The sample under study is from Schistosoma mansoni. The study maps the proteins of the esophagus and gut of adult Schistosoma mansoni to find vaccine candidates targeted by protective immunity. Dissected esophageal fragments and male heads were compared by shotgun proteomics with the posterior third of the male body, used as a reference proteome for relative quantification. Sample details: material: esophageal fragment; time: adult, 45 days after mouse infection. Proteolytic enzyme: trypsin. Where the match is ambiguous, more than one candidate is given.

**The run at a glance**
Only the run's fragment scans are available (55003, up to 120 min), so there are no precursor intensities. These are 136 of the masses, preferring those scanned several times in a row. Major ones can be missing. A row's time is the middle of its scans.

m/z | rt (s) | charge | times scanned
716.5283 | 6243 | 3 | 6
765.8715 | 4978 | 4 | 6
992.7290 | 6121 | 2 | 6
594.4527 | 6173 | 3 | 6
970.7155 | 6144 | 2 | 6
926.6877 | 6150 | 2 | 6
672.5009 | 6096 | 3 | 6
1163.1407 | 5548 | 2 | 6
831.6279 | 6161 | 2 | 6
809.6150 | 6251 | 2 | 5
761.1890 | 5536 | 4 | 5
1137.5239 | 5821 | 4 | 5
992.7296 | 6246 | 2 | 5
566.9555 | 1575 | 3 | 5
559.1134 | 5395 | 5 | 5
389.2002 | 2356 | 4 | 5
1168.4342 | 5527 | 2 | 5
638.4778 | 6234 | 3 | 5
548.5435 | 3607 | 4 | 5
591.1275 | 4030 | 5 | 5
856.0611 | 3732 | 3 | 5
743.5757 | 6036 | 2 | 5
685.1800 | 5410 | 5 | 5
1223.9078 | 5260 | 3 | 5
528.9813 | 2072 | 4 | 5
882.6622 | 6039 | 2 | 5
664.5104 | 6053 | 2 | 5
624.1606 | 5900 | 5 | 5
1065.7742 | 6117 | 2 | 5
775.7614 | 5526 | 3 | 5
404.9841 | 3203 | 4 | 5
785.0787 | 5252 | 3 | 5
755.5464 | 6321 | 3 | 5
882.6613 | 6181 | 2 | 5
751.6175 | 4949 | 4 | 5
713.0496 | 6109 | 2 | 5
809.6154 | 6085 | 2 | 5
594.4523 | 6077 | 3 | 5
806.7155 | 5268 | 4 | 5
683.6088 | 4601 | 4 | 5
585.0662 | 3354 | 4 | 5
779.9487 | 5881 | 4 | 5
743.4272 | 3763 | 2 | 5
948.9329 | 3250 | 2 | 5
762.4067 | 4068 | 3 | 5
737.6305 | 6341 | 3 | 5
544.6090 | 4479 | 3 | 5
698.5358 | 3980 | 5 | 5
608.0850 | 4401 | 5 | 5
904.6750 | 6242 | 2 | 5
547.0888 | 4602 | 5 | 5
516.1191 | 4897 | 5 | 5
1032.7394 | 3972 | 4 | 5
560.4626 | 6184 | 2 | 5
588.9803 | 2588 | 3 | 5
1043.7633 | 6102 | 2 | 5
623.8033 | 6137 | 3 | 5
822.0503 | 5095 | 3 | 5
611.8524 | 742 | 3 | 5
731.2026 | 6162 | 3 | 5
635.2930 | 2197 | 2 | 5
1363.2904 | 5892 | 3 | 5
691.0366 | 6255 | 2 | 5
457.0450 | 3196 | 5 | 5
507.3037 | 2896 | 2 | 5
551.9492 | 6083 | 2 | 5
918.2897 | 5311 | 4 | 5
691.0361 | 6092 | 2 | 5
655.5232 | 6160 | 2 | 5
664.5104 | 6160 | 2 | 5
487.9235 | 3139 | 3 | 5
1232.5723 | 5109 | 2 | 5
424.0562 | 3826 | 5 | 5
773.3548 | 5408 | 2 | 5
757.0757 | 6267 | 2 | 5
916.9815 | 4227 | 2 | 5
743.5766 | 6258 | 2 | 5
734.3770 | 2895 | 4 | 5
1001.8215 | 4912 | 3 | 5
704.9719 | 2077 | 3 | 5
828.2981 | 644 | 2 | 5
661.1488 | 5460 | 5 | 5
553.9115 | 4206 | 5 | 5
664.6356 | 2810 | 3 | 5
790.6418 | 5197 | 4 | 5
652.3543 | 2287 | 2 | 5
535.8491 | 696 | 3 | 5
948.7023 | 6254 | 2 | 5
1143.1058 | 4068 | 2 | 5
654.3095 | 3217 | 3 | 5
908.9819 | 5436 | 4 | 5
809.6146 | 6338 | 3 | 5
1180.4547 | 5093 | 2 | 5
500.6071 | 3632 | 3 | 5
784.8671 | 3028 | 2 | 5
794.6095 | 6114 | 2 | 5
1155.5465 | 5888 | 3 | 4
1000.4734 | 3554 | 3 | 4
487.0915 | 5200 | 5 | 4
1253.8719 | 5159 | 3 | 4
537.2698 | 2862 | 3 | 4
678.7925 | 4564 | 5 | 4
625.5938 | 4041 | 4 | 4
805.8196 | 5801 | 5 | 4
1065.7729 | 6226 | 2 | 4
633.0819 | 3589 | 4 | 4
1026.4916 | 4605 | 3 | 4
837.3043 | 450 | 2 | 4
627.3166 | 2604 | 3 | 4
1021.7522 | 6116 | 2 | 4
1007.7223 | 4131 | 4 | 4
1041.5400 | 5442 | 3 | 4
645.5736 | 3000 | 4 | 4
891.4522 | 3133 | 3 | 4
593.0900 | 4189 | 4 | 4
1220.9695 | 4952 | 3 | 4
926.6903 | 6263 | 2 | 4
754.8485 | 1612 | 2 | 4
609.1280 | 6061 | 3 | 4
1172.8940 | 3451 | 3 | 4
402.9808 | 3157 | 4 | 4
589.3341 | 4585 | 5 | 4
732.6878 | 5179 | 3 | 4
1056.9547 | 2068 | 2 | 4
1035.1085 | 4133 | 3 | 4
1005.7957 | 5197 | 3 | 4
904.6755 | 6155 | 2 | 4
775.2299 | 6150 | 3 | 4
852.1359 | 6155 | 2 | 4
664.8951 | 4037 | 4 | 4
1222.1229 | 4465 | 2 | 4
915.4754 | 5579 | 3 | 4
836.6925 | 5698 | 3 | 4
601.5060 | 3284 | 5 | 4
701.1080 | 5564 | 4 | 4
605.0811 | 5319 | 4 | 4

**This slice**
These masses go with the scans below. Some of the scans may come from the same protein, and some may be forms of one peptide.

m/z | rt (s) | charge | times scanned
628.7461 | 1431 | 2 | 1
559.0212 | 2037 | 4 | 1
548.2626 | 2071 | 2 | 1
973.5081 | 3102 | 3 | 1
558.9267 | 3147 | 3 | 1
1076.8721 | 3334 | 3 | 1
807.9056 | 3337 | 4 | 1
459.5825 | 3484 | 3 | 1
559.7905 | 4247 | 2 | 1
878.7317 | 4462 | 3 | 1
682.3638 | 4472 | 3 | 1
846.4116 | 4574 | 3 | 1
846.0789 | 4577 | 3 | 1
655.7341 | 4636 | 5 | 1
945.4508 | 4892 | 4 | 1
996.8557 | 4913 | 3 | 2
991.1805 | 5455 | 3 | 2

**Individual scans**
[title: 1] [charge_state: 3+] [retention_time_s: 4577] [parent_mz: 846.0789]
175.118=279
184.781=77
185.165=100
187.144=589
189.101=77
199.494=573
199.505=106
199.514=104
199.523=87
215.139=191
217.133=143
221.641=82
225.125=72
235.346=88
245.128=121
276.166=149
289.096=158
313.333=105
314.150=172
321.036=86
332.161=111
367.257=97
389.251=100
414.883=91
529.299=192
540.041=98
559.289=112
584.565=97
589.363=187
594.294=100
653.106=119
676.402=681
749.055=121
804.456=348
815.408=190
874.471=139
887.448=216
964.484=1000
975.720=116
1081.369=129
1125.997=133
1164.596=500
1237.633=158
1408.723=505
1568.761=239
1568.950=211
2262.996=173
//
Peaks accounted for:
y1+ 175.118
a2+ 187.144
b2+ 215.139
internal-PF-CO 217.133
internal-PF 245.128
y2+ 276.166
internal-C[Carbamidomethyl]Q 289.096
internal-PFS-H2O 314.150
internal-PFS 332.161
y3+ 389.251
y5+ 589.363
y6+ 676.402
y7+ 804.456
y8+ 964.484
y10+ 1164.596
y12+ 1408.723
y13+ 1568.761
Peptide call: TLYDFSQLC[Carbamidomethyl]PFSLC[Carbamidomethyl]QSTVITR
Probability: 0.99
From: GPI-anchor transamidase (A0A3Q0KCB3)

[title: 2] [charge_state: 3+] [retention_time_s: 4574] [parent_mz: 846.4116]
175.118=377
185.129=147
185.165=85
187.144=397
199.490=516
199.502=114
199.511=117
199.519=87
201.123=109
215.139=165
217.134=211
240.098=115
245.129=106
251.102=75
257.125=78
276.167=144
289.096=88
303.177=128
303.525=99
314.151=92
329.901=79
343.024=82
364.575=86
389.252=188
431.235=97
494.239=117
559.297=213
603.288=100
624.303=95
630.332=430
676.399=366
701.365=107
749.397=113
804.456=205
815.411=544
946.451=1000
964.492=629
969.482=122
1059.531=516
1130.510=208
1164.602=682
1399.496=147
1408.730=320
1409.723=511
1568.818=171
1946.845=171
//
Peaks accounted for:
y1+ 175.118
a2+ 187.144
b2+ 215.139
y2+ 276.167
y3+ 389.252
y6+ 676.399
y7+ 804.456
y8+ 964.492
y10+ 1164.602
y12+ 1408.730
y12+ M+1 1409.723
Peptide call: TLYDFSQLC[Carbamidomethyl]PFSLC[Carbamidomethyl]QSTVITR at M+1
Probability: 0.90
From: GPI-anchor transamidase (A0A3Q0KCB3)

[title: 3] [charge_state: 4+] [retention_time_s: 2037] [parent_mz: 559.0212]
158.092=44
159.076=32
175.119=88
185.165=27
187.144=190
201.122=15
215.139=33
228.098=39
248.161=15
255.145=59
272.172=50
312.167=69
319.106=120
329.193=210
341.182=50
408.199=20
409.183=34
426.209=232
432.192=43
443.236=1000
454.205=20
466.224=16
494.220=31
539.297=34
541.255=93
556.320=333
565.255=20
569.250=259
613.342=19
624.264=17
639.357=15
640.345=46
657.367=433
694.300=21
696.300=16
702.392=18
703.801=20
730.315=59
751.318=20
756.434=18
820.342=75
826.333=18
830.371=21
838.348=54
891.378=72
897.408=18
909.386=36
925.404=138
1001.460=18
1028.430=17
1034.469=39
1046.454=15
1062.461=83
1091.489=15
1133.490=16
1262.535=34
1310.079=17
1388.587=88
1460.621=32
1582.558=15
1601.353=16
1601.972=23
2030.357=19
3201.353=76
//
Peaks accounted for:
y1-NH3+ 158.092
b2+ 159.076
y1+ 175.119
internal-TI-CO 187.144
internal-VT 201.122
internal-TI 215.139
y2-NH3+ 255.145
y2+ 272.172
y3-NH3+ 312.167
b3+ 319.106
y3+ 329.193
y4-NH3+ 426.209
b4+ 432.192
y4+ 443.236
internal-HPC[Carbamidomethyl]V 494.220
y5-NH3+ 539.297
a5+ 541.255
y5+ 556.320
internal-PC[Carbamidomethyl]VHA 565.255
b5+ 569.250
y6-H2O+ 639.357
y6-NH3+ 640.345
y6+ 657.367
internal-PC[Carbamidomethyl]VHAE 694.300
b13++ 703.801
b14-H2O++ 730.315
y7+ 756.434
b7+ 826.333
b16-H2O++ 830.371
a8+ 897.408
b8+ 925.404
a9+ 1034.469
b9+ 1062.461
b10+ 1133.490
b11+ 1262.535
b13-H2O+ 1388.587
Peptide call: SAC[Carbamidomethyl]IHPC[Carbamidomethyl]VHAEGSAVTINGPR
Probability: 0.99
From: S-methyl-5'-thioadenosine phosphorylase (I0B503)

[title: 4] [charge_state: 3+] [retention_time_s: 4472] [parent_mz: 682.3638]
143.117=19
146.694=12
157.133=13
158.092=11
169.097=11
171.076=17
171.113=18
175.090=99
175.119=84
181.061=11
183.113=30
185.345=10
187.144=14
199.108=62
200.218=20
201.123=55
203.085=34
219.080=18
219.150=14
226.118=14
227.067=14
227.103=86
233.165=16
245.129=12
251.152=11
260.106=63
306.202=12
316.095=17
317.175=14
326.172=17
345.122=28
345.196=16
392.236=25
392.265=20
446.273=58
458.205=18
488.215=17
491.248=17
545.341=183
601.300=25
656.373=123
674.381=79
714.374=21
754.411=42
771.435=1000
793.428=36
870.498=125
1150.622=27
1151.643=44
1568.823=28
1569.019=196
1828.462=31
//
Peaks accounted for:
internal-GL-CO 143.117
y1-NH3+ 158.092
internal-GL 171.113
a2+ 175.090
y1+ 175.119
internal-SL-H2O 183.113
internal-PE-CO 199.108
internal-SL 201.123
b2+ 203.085
internal-PE 227.103
b3+ 260.106
internal-VPE 326.172
y4+ 446.273
b5+ 488.215
y5+ 545.341
b6+ 601.300
y6-H2O+ 656.373
y6+ 674.381
y13-NH3++ 714.374
y7-NH3+ 754.411
y7+ 771.435
y8+ 870.498
Peptide call: AMGLDIVNM[Oxidation]TLVPEVSLAR
Probability: 0.99
From: S-methyl-5'-thioadenosine phosphorylase (I0B503)

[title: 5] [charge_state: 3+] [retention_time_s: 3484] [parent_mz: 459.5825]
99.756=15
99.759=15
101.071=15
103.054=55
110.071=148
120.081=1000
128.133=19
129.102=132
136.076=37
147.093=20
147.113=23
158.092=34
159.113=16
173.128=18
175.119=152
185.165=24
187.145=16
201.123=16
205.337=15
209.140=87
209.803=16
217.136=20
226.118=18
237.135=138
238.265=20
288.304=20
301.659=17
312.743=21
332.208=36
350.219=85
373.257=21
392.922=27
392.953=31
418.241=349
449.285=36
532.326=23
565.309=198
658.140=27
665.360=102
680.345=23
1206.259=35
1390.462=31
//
Peaks accounted for:
imm. H 110.071
imm. F 120.081
y1-NH3+ 158.092
internal-VT-CO 173.128
y1+ 175.119
internal-VT 201.123
a2+ 209.140
b2+ 237.135
b3-H2O+ 332.208
b3+ 350.219
y4+ 418.241
b4+ 449.285
b5-H2O+ 532.326
y5+ 565.309
b6+ 665.360
Peptide call: HVLVTDFFGSVR
Probability: 0.99
From: GPI-anchor transamidase (A0A3Q0KCB3)

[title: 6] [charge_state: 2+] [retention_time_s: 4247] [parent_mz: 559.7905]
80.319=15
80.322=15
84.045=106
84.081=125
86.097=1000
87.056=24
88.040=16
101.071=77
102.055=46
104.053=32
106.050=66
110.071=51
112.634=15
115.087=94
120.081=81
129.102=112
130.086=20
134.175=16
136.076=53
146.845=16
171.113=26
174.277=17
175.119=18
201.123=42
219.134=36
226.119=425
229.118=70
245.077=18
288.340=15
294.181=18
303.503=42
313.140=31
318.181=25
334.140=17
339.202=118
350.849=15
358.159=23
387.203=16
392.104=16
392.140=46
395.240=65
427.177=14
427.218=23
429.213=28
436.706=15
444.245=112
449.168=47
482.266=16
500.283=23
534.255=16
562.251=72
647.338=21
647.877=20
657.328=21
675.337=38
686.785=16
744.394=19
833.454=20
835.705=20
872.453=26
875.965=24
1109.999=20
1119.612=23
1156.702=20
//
Peaks accounted for:
imm. E-H2O 84.045
imm. L/I 86.097
y1-H2O+ 88.040
imm. Q 101.071
imm. E 102.055
y1+ 106.050
imm. F 120.081
internal-GL 171.113
a2+ 201.123
y2+ 219.134
internal-PQ 226.119
b2+ 229.118
internal-DE 245.077
internal-FGL 318.181
internal-EFG 334.140
internal-LPQ 339.202
b3+ 358.159
y4-NH3+ 427.218
y4+ 444.245
internal-DEFG 449.168
a5+ 534.255
b5+ 562.251
a6+ 647.338
b6-H2O+ 657.328
b6+ 675.337
y7-NH3+ 744.394
y8-H2O+ 872.453
Peptide call: LDEFGLPQIS
Probability: 0.99
From: Charged multivesicular body protein 5 (A0A3Q0KC76)

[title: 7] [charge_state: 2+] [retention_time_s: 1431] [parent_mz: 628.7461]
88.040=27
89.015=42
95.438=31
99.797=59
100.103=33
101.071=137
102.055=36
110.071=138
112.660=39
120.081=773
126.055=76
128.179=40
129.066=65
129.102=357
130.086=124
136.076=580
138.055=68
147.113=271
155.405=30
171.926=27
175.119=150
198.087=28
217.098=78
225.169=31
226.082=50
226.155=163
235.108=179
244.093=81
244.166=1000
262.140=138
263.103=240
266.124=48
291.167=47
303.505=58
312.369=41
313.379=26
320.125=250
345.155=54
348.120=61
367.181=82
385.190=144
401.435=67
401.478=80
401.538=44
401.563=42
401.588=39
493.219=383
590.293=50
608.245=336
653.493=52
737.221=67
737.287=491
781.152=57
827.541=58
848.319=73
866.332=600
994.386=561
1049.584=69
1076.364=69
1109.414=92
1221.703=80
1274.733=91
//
Peaks accounted for:
imm. D 88.040
internal-GA-CO 101.071
imm. E 102.055
imm. F 120.081
internal-GA 129.066
y1+ 175.119
a2+ 235.108
internal-DGA 244.093
b2+ 263.103
b3+ 320.125
y4+ 493.219
y5+ 608.245
y6+ 737.287
y7-H2O+ 848.319
y7+ 866.332
y9+ 994.386
y10+ 1109.414
Peptide call: FDGAEEDAC[Carbamidomethyl]SR
Probability: 0.99
From: Transmembrane protein (G4M062)

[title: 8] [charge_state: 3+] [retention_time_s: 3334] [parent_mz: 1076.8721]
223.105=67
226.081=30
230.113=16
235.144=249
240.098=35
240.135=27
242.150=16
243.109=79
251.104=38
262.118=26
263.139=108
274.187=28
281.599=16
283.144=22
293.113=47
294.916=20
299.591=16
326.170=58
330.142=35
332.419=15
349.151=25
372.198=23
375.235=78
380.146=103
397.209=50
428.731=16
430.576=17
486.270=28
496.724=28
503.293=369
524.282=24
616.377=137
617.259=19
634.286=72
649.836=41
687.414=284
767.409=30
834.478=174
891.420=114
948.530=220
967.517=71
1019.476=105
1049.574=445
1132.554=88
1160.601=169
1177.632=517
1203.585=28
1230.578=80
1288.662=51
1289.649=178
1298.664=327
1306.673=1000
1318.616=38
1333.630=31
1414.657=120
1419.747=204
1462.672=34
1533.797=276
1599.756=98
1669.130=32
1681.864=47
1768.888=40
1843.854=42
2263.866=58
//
Peaks accounted for:
internal-QT 230.113
a2+ 235.144
internal-QL 242.150
internal-NQ 243.109
internal-FN 262.118
b2+ 263.139
y2+ 274.187
internal-YE 293.113
internal-SNQ 330.142
internal-SFN 349.151
y3+ 375.235
y4-NH3+ 486.270
y4+ 503.293
y5+ 616.377
b5-NH3+ 617.259
b5+ 634.286
y6+ 687.414
y13++ 767.409
y7+ 834.478
b7+ 891.420
y8+ 948.530
b8+ 1019.476
y9+ 1049.574
b9+ 1132.554
y10-NH3+ 1160.601
y10+ 1177.632
y11-H2O+ 1288.662
y11-NH3+ 1289.649
y11+ 1306.673
b11+ 1333.630
y12+ 1419.747
y13+ 1533.797
Peptide call: VYENQKEQLSNQSFNIEQTNFAIQTVR
Probability: 0.99
From: Charged multivesicular body protein 5 (A0A3Q0KC76)

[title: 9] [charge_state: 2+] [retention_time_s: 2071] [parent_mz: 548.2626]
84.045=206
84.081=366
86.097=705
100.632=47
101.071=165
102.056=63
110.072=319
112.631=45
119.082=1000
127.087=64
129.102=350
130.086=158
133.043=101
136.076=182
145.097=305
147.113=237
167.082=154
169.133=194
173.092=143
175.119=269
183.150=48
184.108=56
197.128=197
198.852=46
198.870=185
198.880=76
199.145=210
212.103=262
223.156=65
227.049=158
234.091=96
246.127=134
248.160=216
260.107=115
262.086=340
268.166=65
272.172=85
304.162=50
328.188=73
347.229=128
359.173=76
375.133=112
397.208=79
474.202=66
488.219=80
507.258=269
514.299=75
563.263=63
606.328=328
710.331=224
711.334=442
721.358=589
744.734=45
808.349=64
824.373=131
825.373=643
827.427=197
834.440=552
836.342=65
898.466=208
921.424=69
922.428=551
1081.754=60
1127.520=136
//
Peaks accounted for:
imm. K-NH3 84.081
imm. L/I 86.097
y1-H2O+ 129.102
y1-NH3+ 130.086
imm. C(cam) 133.043
y1+ 147.113
a2+ 234.091
y2+ 248.160
b2+ 262.086
internal-LDV 328.188
y3+ 347.229
internal-VC[Carbamidomethyl]V 359.173
internal-DVC[Carbamidomethyl] 375.133
internal-DVC[Carbamidomethyl]V 474.202
internal-C[Carbamidomethyl]LDV 488.219
y4+ 507.258
y5+ 606.328
y6+ 721.358
y7+ 834.440
Peptide call: TC[Carbamidomethyl]LDVC[Carbamidomethyl]VTK
Probability: 0.99
From: Transmembrane protein (G4M062)

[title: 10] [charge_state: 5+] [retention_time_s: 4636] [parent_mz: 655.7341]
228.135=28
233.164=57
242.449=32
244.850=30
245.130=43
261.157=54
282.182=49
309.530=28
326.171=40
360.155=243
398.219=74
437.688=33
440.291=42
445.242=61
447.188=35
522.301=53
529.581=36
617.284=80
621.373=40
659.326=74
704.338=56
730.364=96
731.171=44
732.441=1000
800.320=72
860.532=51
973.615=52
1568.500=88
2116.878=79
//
Peaks accounted for:
a2+ 233.164
internal-PF 245.130
b2+ 261.157
internal-PLD 326.171
internal-PFD 360.155
b3+ 398.219
internal-PLFS 445.242
internal-APYD 447.188
y4+ 522.301
b5+ 659.326
b6+ 730.364
y6+ 732.441
y7+ 860.532
y8+ 973.615
Peptide call: IFHNFAPYDAHESPLDSPFDIKPLFSLR at M+1
Probability: 0.90
From: Transmembrane protein (G4M062)

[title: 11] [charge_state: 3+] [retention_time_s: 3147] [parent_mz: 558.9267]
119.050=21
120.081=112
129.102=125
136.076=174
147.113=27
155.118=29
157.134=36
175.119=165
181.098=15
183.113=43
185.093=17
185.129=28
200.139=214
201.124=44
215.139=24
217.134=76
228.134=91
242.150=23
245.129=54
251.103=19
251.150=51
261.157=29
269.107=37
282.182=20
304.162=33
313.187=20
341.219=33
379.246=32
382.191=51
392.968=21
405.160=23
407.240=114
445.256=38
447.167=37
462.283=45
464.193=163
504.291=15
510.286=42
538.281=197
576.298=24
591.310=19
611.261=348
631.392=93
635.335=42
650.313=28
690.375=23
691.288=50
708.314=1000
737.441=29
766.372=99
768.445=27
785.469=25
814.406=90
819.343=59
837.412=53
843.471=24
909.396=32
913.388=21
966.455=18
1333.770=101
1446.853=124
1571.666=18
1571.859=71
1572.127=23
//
Peaks accounted for:
imm. F 120.081
a2+ 129.102
y1+ 175.119
internal-PF-CO 217.134
internal-PF 245.129
internal-LH 251.150
internal-HM 269.107
y2+ 304.162
a4+ 379.246
internal-LHM 382.191
internal-PFC[Carbamidomethyl] 405.160
b4+ 407.240
y3-NH3+ 447.167
y3+ 464.193
a5+ 510.286
b5+ 538.281
y4+ 611.261
b6+ 635.335
y5-NH3+ 691.288
y5+ 708.314
b7+ 766.372
y6-H2O+ 819.343
b8+ 837.412
b9+ 966.455
Peptide call: GVLHMPMAEPFC[Carbamidomethyl]ER at M+1
Probability: 0.99
From: S-methyl-5'-thioadenosine phosphorylase (I0B503)

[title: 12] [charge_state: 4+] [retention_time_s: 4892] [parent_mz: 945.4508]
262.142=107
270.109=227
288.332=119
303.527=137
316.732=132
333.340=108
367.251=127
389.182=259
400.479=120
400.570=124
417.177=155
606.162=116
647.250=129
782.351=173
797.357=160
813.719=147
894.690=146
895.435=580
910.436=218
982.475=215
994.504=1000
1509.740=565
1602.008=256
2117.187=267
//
Peaks accounted for:
y2+ 262.142
internal-PGD 270.109
internal-PGDF 417.177
y6+ 782.351
b7+ 797.357
y7+ 895.435
y8+ 994.504
y13+ 1509.740
Peptide call: DLGC[Carbamidomethyl]THILATN[Deamidated]AC[Carbamidomethyl]GSLQEDLVPGDFVVLNQFMDK
Probability: 0.35
Other possibilities: DLGC[Carbamidomethyl]THILATNAC[Carbamidomethyl]GSLQEDLVPGDFVVLNQFMDK at M+1 (0.15); DLGC[Carbamidomethyl]THILATNAC[Carbamidomethyl]GSLQ[Deamidated]EDLVPGDFVVLNQFMDK (0.10); something unlisted (0.40)
The extra dalton could be deamidation or an isotope peak.
From: S-methyl-5'-thioadenosine phosphorylase (I0B503), if the peptide is right

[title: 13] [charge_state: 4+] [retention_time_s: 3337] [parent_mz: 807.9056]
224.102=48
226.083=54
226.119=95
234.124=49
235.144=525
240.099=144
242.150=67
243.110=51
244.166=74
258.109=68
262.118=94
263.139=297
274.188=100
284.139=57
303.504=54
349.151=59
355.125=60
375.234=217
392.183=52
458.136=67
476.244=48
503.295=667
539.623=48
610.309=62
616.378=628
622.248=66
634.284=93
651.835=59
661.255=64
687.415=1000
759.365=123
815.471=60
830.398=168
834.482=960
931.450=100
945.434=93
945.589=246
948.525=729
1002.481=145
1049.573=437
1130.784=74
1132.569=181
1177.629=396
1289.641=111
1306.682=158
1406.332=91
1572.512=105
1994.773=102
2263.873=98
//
The same neutral mass as scan 8, at another charge and at about the same time. Shared peaks include scan 8's y4+, y5+, y6+, y7+, y8+, y9+, y10+ and y11+.
Peaks accounted for:
internal-FN-CO 234.124
a2+ 235.144
internal-EQ-H2O 240.099
internal-QL 242.150
internal-NQ 243.110
internal-EQ 258.109
internal-FN 262.118
b2+ 263.139
y2+ 274.188
internal-SFN 349.151
y3+ 375.234
b3+ 392.183
y4+ 503.295
y5+ 616.378
b5+ 634.284
y6+ 687.415
y7+ 834.482
y8+ 948.525
y9+ 1049.573
b9+ 1132.569
y10+ 1177.629
y11-NH3+ 1289.641
y11+ 1306.682
Peptide call: VYENQKEQLSNQSFNIEQTNFAIQTVR
Probability: 0.99
From: Charged multivesicular body protein 5 (A0A3Q0KC76)

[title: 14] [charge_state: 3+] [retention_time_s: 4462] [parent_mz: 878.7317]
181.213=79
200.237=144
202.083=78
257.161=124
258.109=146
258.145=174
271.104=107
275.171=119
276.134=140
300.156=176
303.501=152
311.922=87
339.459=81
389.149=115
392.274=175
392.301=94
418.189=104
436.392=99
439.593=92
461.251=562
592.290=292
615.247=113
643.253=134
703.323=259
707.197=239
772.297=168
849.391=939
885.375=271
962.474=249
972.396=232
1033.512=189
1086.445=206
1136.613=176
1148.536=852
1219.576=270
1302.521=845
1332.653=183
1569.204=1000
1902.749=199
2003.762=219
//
Peaks accounted for:
internal-SN 202.083
y2-H2O+ 257.161
internal-EQ 258.109
y2-NH3+ 258.145
y2+ 275.171
b2+ 276.134
internal-LAD 300.156
internal-EQM 389.149
y3+ 461.251
y4+ 592.290
a5+ 615.247
b5+ 643.253
y5-NH3+ 703.323
b6+ 772.297
y6+ 849.391
b7+ 885.375
y7+ 962.474
b8+ 972.396
y8+ 1033.512
b9+ 1086.445
y9+ 1148.536
y10+ 1219.576
b11+ 1302.521
y11+ 1332.653
Peptide call: FQDDHELSNSELADAIEQMWQK
Probability: 0.99
From: GPI-anchor transamidase (A0A3Q0KCB3)

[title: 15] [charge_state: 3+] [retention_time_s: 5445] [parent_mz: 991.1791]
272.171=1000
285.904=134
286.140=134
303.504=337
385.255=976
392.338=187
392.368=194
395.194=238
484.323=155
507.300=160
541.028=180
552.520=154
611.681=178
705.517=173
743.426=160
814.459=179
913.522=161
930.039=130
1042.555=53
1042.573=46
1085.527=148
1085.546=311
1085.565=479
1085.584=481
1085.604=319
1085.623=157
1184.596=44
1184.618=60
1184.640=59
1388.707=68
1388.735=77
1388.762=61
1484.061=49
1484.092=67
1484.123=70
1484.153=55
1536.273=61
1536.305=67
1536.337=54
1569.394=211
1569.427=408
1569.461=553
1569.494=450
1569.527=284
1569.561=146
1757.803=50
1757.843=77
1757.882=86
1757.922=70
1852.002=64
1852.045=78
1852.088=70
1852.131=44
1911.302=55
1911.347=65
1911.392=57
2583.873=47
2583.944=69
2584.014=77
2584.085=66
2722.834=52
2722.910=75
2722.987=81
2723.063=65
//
Peaks accounted for:
y2+ 272.171
internal-VEG 286.140
y3+ 385.255
b4-H2O+ 395.194
y4+ 484.323
y6+ 743.426
y7+ 814.459
y8+ 913.522
y10+ 1085.584
y11+ 1184.640
y13+ 1388.735
Peptide call: [Gln->pyro-Glu]-QVTTPFGKPSDTLVEGFVGDVAC[Carbamidomethyl]VVLPR
Probability: 0.90
From: S-methyl-5'-thioadenosine phosphorylase (I0B503)

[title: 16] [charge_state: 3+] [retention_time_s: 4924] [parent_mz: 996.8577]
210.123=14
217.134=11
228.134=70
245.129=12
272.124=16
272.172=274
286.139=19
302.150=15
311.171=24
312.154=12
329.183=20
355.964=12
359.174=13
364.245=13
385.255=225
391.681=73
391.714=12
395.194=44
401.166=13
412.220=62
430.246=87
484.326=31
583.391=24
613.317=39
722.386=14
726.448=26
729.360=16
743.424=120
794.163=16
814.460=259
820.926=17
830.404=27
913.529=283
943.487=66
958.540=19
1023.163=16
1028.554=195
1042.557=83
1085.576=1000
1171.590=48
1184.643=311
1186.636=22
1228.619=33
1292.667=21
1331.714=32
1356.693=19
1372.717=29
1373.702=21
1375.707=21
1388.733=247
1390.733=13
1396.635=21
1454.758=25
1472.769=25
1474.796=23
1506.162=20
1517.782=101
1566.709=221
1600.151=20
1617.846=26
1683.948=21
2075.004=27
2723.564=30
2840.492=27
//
Compared with scan 15, this peptide measures about 17.04 Da heavier. Recurring here: scan 15's y3+, y4+, y6+, y7+, y8+, y10+, y11+ and y13+.
Peaks accounted for:
b2-H2O+ 210.123
internal-PF-CO 217.134
b2+ 228.134
internal-PF 245.129
internal-VGD 272.124
y2+ 272.172
internal-VEG 286.139
internal-PFG 302.150
b3-H2O+ 311.171
b3-NH3+ 312.154
b3+ 329.183
internal-C[Carbamidomethyl]VV 359.174
y3+ 385.255
internal-PSDT 401.166
b4-H2O+ 412.220
internal-PFGK 430.246
y4+ 484.326
y5+ 583.391
internal-PSDTLV 613.317
y6+ 743.424
y7+ 814.460
y8+ 913.529
b18-H2O++ 943.487
y9+ 1028.554
y10+ 1085.576
y11+ 1184.643
y12+ 1331.714
b13+ 1372.717
y13+ 1388.733
b14-NH3+ 1454.758
y14+ 1517.782
Peptide call: QVTTPFGKPSDTLVEGFVGDVAC[Carbamidomethyl]VVLPR
Probability: 0.99
From: S-methyl-5'-thioadenosine phosphorylase (I0B503)

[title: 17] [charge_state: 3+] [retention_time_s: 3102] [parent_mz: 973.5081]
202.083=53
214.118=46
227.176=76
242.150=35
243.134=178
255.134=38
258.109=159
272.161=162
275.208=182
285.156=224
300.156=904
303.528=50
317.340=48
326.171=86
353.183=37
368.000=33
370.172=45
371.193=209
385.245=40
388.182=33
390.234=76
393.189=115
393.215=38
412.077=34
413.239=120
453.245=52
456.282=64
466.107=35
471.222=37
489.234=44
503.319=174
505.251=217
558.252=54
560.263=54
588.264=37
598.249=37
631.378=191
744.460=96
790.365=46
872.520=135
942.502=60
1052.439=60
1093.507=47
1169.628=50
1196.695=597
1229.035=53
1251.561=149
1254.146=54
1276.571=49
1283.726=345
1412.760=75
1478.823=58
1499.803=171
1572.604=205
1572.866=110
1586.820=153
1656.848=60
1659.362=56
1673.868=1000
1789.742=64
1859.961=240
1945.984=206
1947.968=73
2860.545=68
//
Peaks accounted for:
internal-SN 202.083
internal-NV 214.118
internal-LL 227.176
internal-LQ 242.150
internal-EL 243.134
a3+ 272.161
y2+ 275.208
b3+ 300.156
a4+ 385.245
internal-SNVS 388.182
y3+ 390.234
b4+ 413.239
internal-PNLQ 453.245
y4+ 503.319
y5+ 631.378
y6+ 744.460
y7+ 872.520
y10+ 1196.695
y11+ 1283.726
y12+ 1412.760
y13+ 1499.803
y14+ 1586.820
y15-NH3+ 1656.848
y15+ 1673.868
y17+ 1859.961
Peptide call: GELLASTSNVSSVSSSESPNLQIQLDKK
Probability: 0.99
From: Geranylgeranyl transferase type-2 subunit alpha (G4VDB2)

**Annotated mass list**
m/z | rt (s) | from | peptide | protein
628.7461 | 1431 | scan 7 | FDGAEEDAC[Carbamidomethyl]SR | Transmembrane protein (G4M062)
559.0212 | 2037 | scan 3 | SAC[Carbamidomethyl]IHPC[Carbamidomethyl]VHAEGSAVTINGPR | S-methyl-5'-thioadenosine phosphorylase (I0B503)
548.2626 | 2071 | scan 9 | TC[Carbamidomethyl]LDVC[Carbamidomethyl]VTK | Transmembrane protein (G4M062)
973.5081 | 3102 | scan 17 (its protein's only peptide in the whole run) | GELLASTSNVSSVSSSESPNLQIQLDKK | Geranylgeranyl transferase type-2 subunit alpha (G4VDB2) (rests on one peptide)
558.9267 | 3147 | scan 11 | GVLHMPMAEPFC[Carbamidomethyl]ER at M+1 | S-methyl-5'-thioadenosine phosphorylase (I0B503)
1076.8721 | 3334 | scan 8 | VYENQKEQLSNQSFNIEQTNFAIQTVR | Charged multivesicular body protein 5 (A0A3Q0KC76)
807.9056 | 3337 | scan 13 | VYENQKEQLSNQSFNIEQTNFAIQTVR | Charged multivesicular body protein 5 (A0A3Q0KC76)
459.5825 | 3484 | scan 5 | HVLVTDFFGSVR | GPI-anchor transamidase (A0A3Q0KCB3)
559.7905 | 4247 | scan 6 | LDEFGLPQIS | Charged multivesicular body protein 5 (A0A3Q0KC76)
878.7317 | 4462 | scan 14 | FQDDHELSNSELADAIEQMWQK | GPI-anchor transamidase (A0A3Q0KCB3)
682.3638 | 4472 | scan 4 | AMGLDIVNM[Oxidation]TLVPEVSLAR | S-methyl-5'-thioadenosine phosphorylase (I0B503)
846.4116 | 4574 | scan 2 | TLYDFSQLC[Carbamidomethyl]PFSLC[Carbamidomethyl]QSTVITR at M+1 | GPI-anchor transamidase (A0A3Q0KCB3)
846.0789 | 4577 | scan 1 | TLYDFSQLC[Carbamidomethyl]PFSLC[Carbamidomethyl]QSTVITR | GPI-anchor transamidase (A0A3Q0KCB3)
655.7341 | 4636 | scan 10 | IFHNFAPYDAHESPLDSPFDIKPLFSLR at M+1 | Transmembrane protein (G4M062)
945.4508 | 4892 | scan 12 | DLGC[Carbamidomethyl]THILATN[Deamidated]AC[Carbamidomethyl]GSLQEDLVPGDFVVLNQFMDK (only a guess) | S-methyl-5'-thioadenosine phosphorylase (I0B503), if the peptide is right
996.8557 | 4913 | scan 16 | QVTTPFGKPSDTLVEGFVGDVAC[Carbamidomethyl]VVLPR | S-methyl-5'-thioadenosine phosphorylase (I0B503)
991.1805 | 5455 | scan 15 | [Gln->pyro-Glu]-QVTTPFGKPSDTLVEGFVGDVAC[Carbamidomethyl]VVLPR | S-methyl-5'-thioadenosine phosphorylase (I0B503)

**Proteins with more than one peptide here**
- Scans 1, 2, 5 and 14: 3 peptides of GPI-anchor transamidase (A0A3Q0KCB3). These scans cover residues 157-178, 252-272 and 282-293 of its 317 residues.
- Scans 3, 4, 11, 15 and 16: 4 peptides of S-methyl-5'-thioadenosine phosphorylase (I0B503). These scans cover residues 27-54, 128-141, 166-186 and 198-216 of its 299 residues. Scan 12 may belong here too.
- Scans 6, 8 and 13: 2 peptides of Charged multivesicular body protein 5 (A0A3Q0KC76). These scans cover residues 74-100 and 215-224 of its 224 residues.
- Scans 7, 9 and 10: 3 peptides of Transmembrane protein (G4M062). These scans cover residues 27-46 and 152-179 of its 305 residues.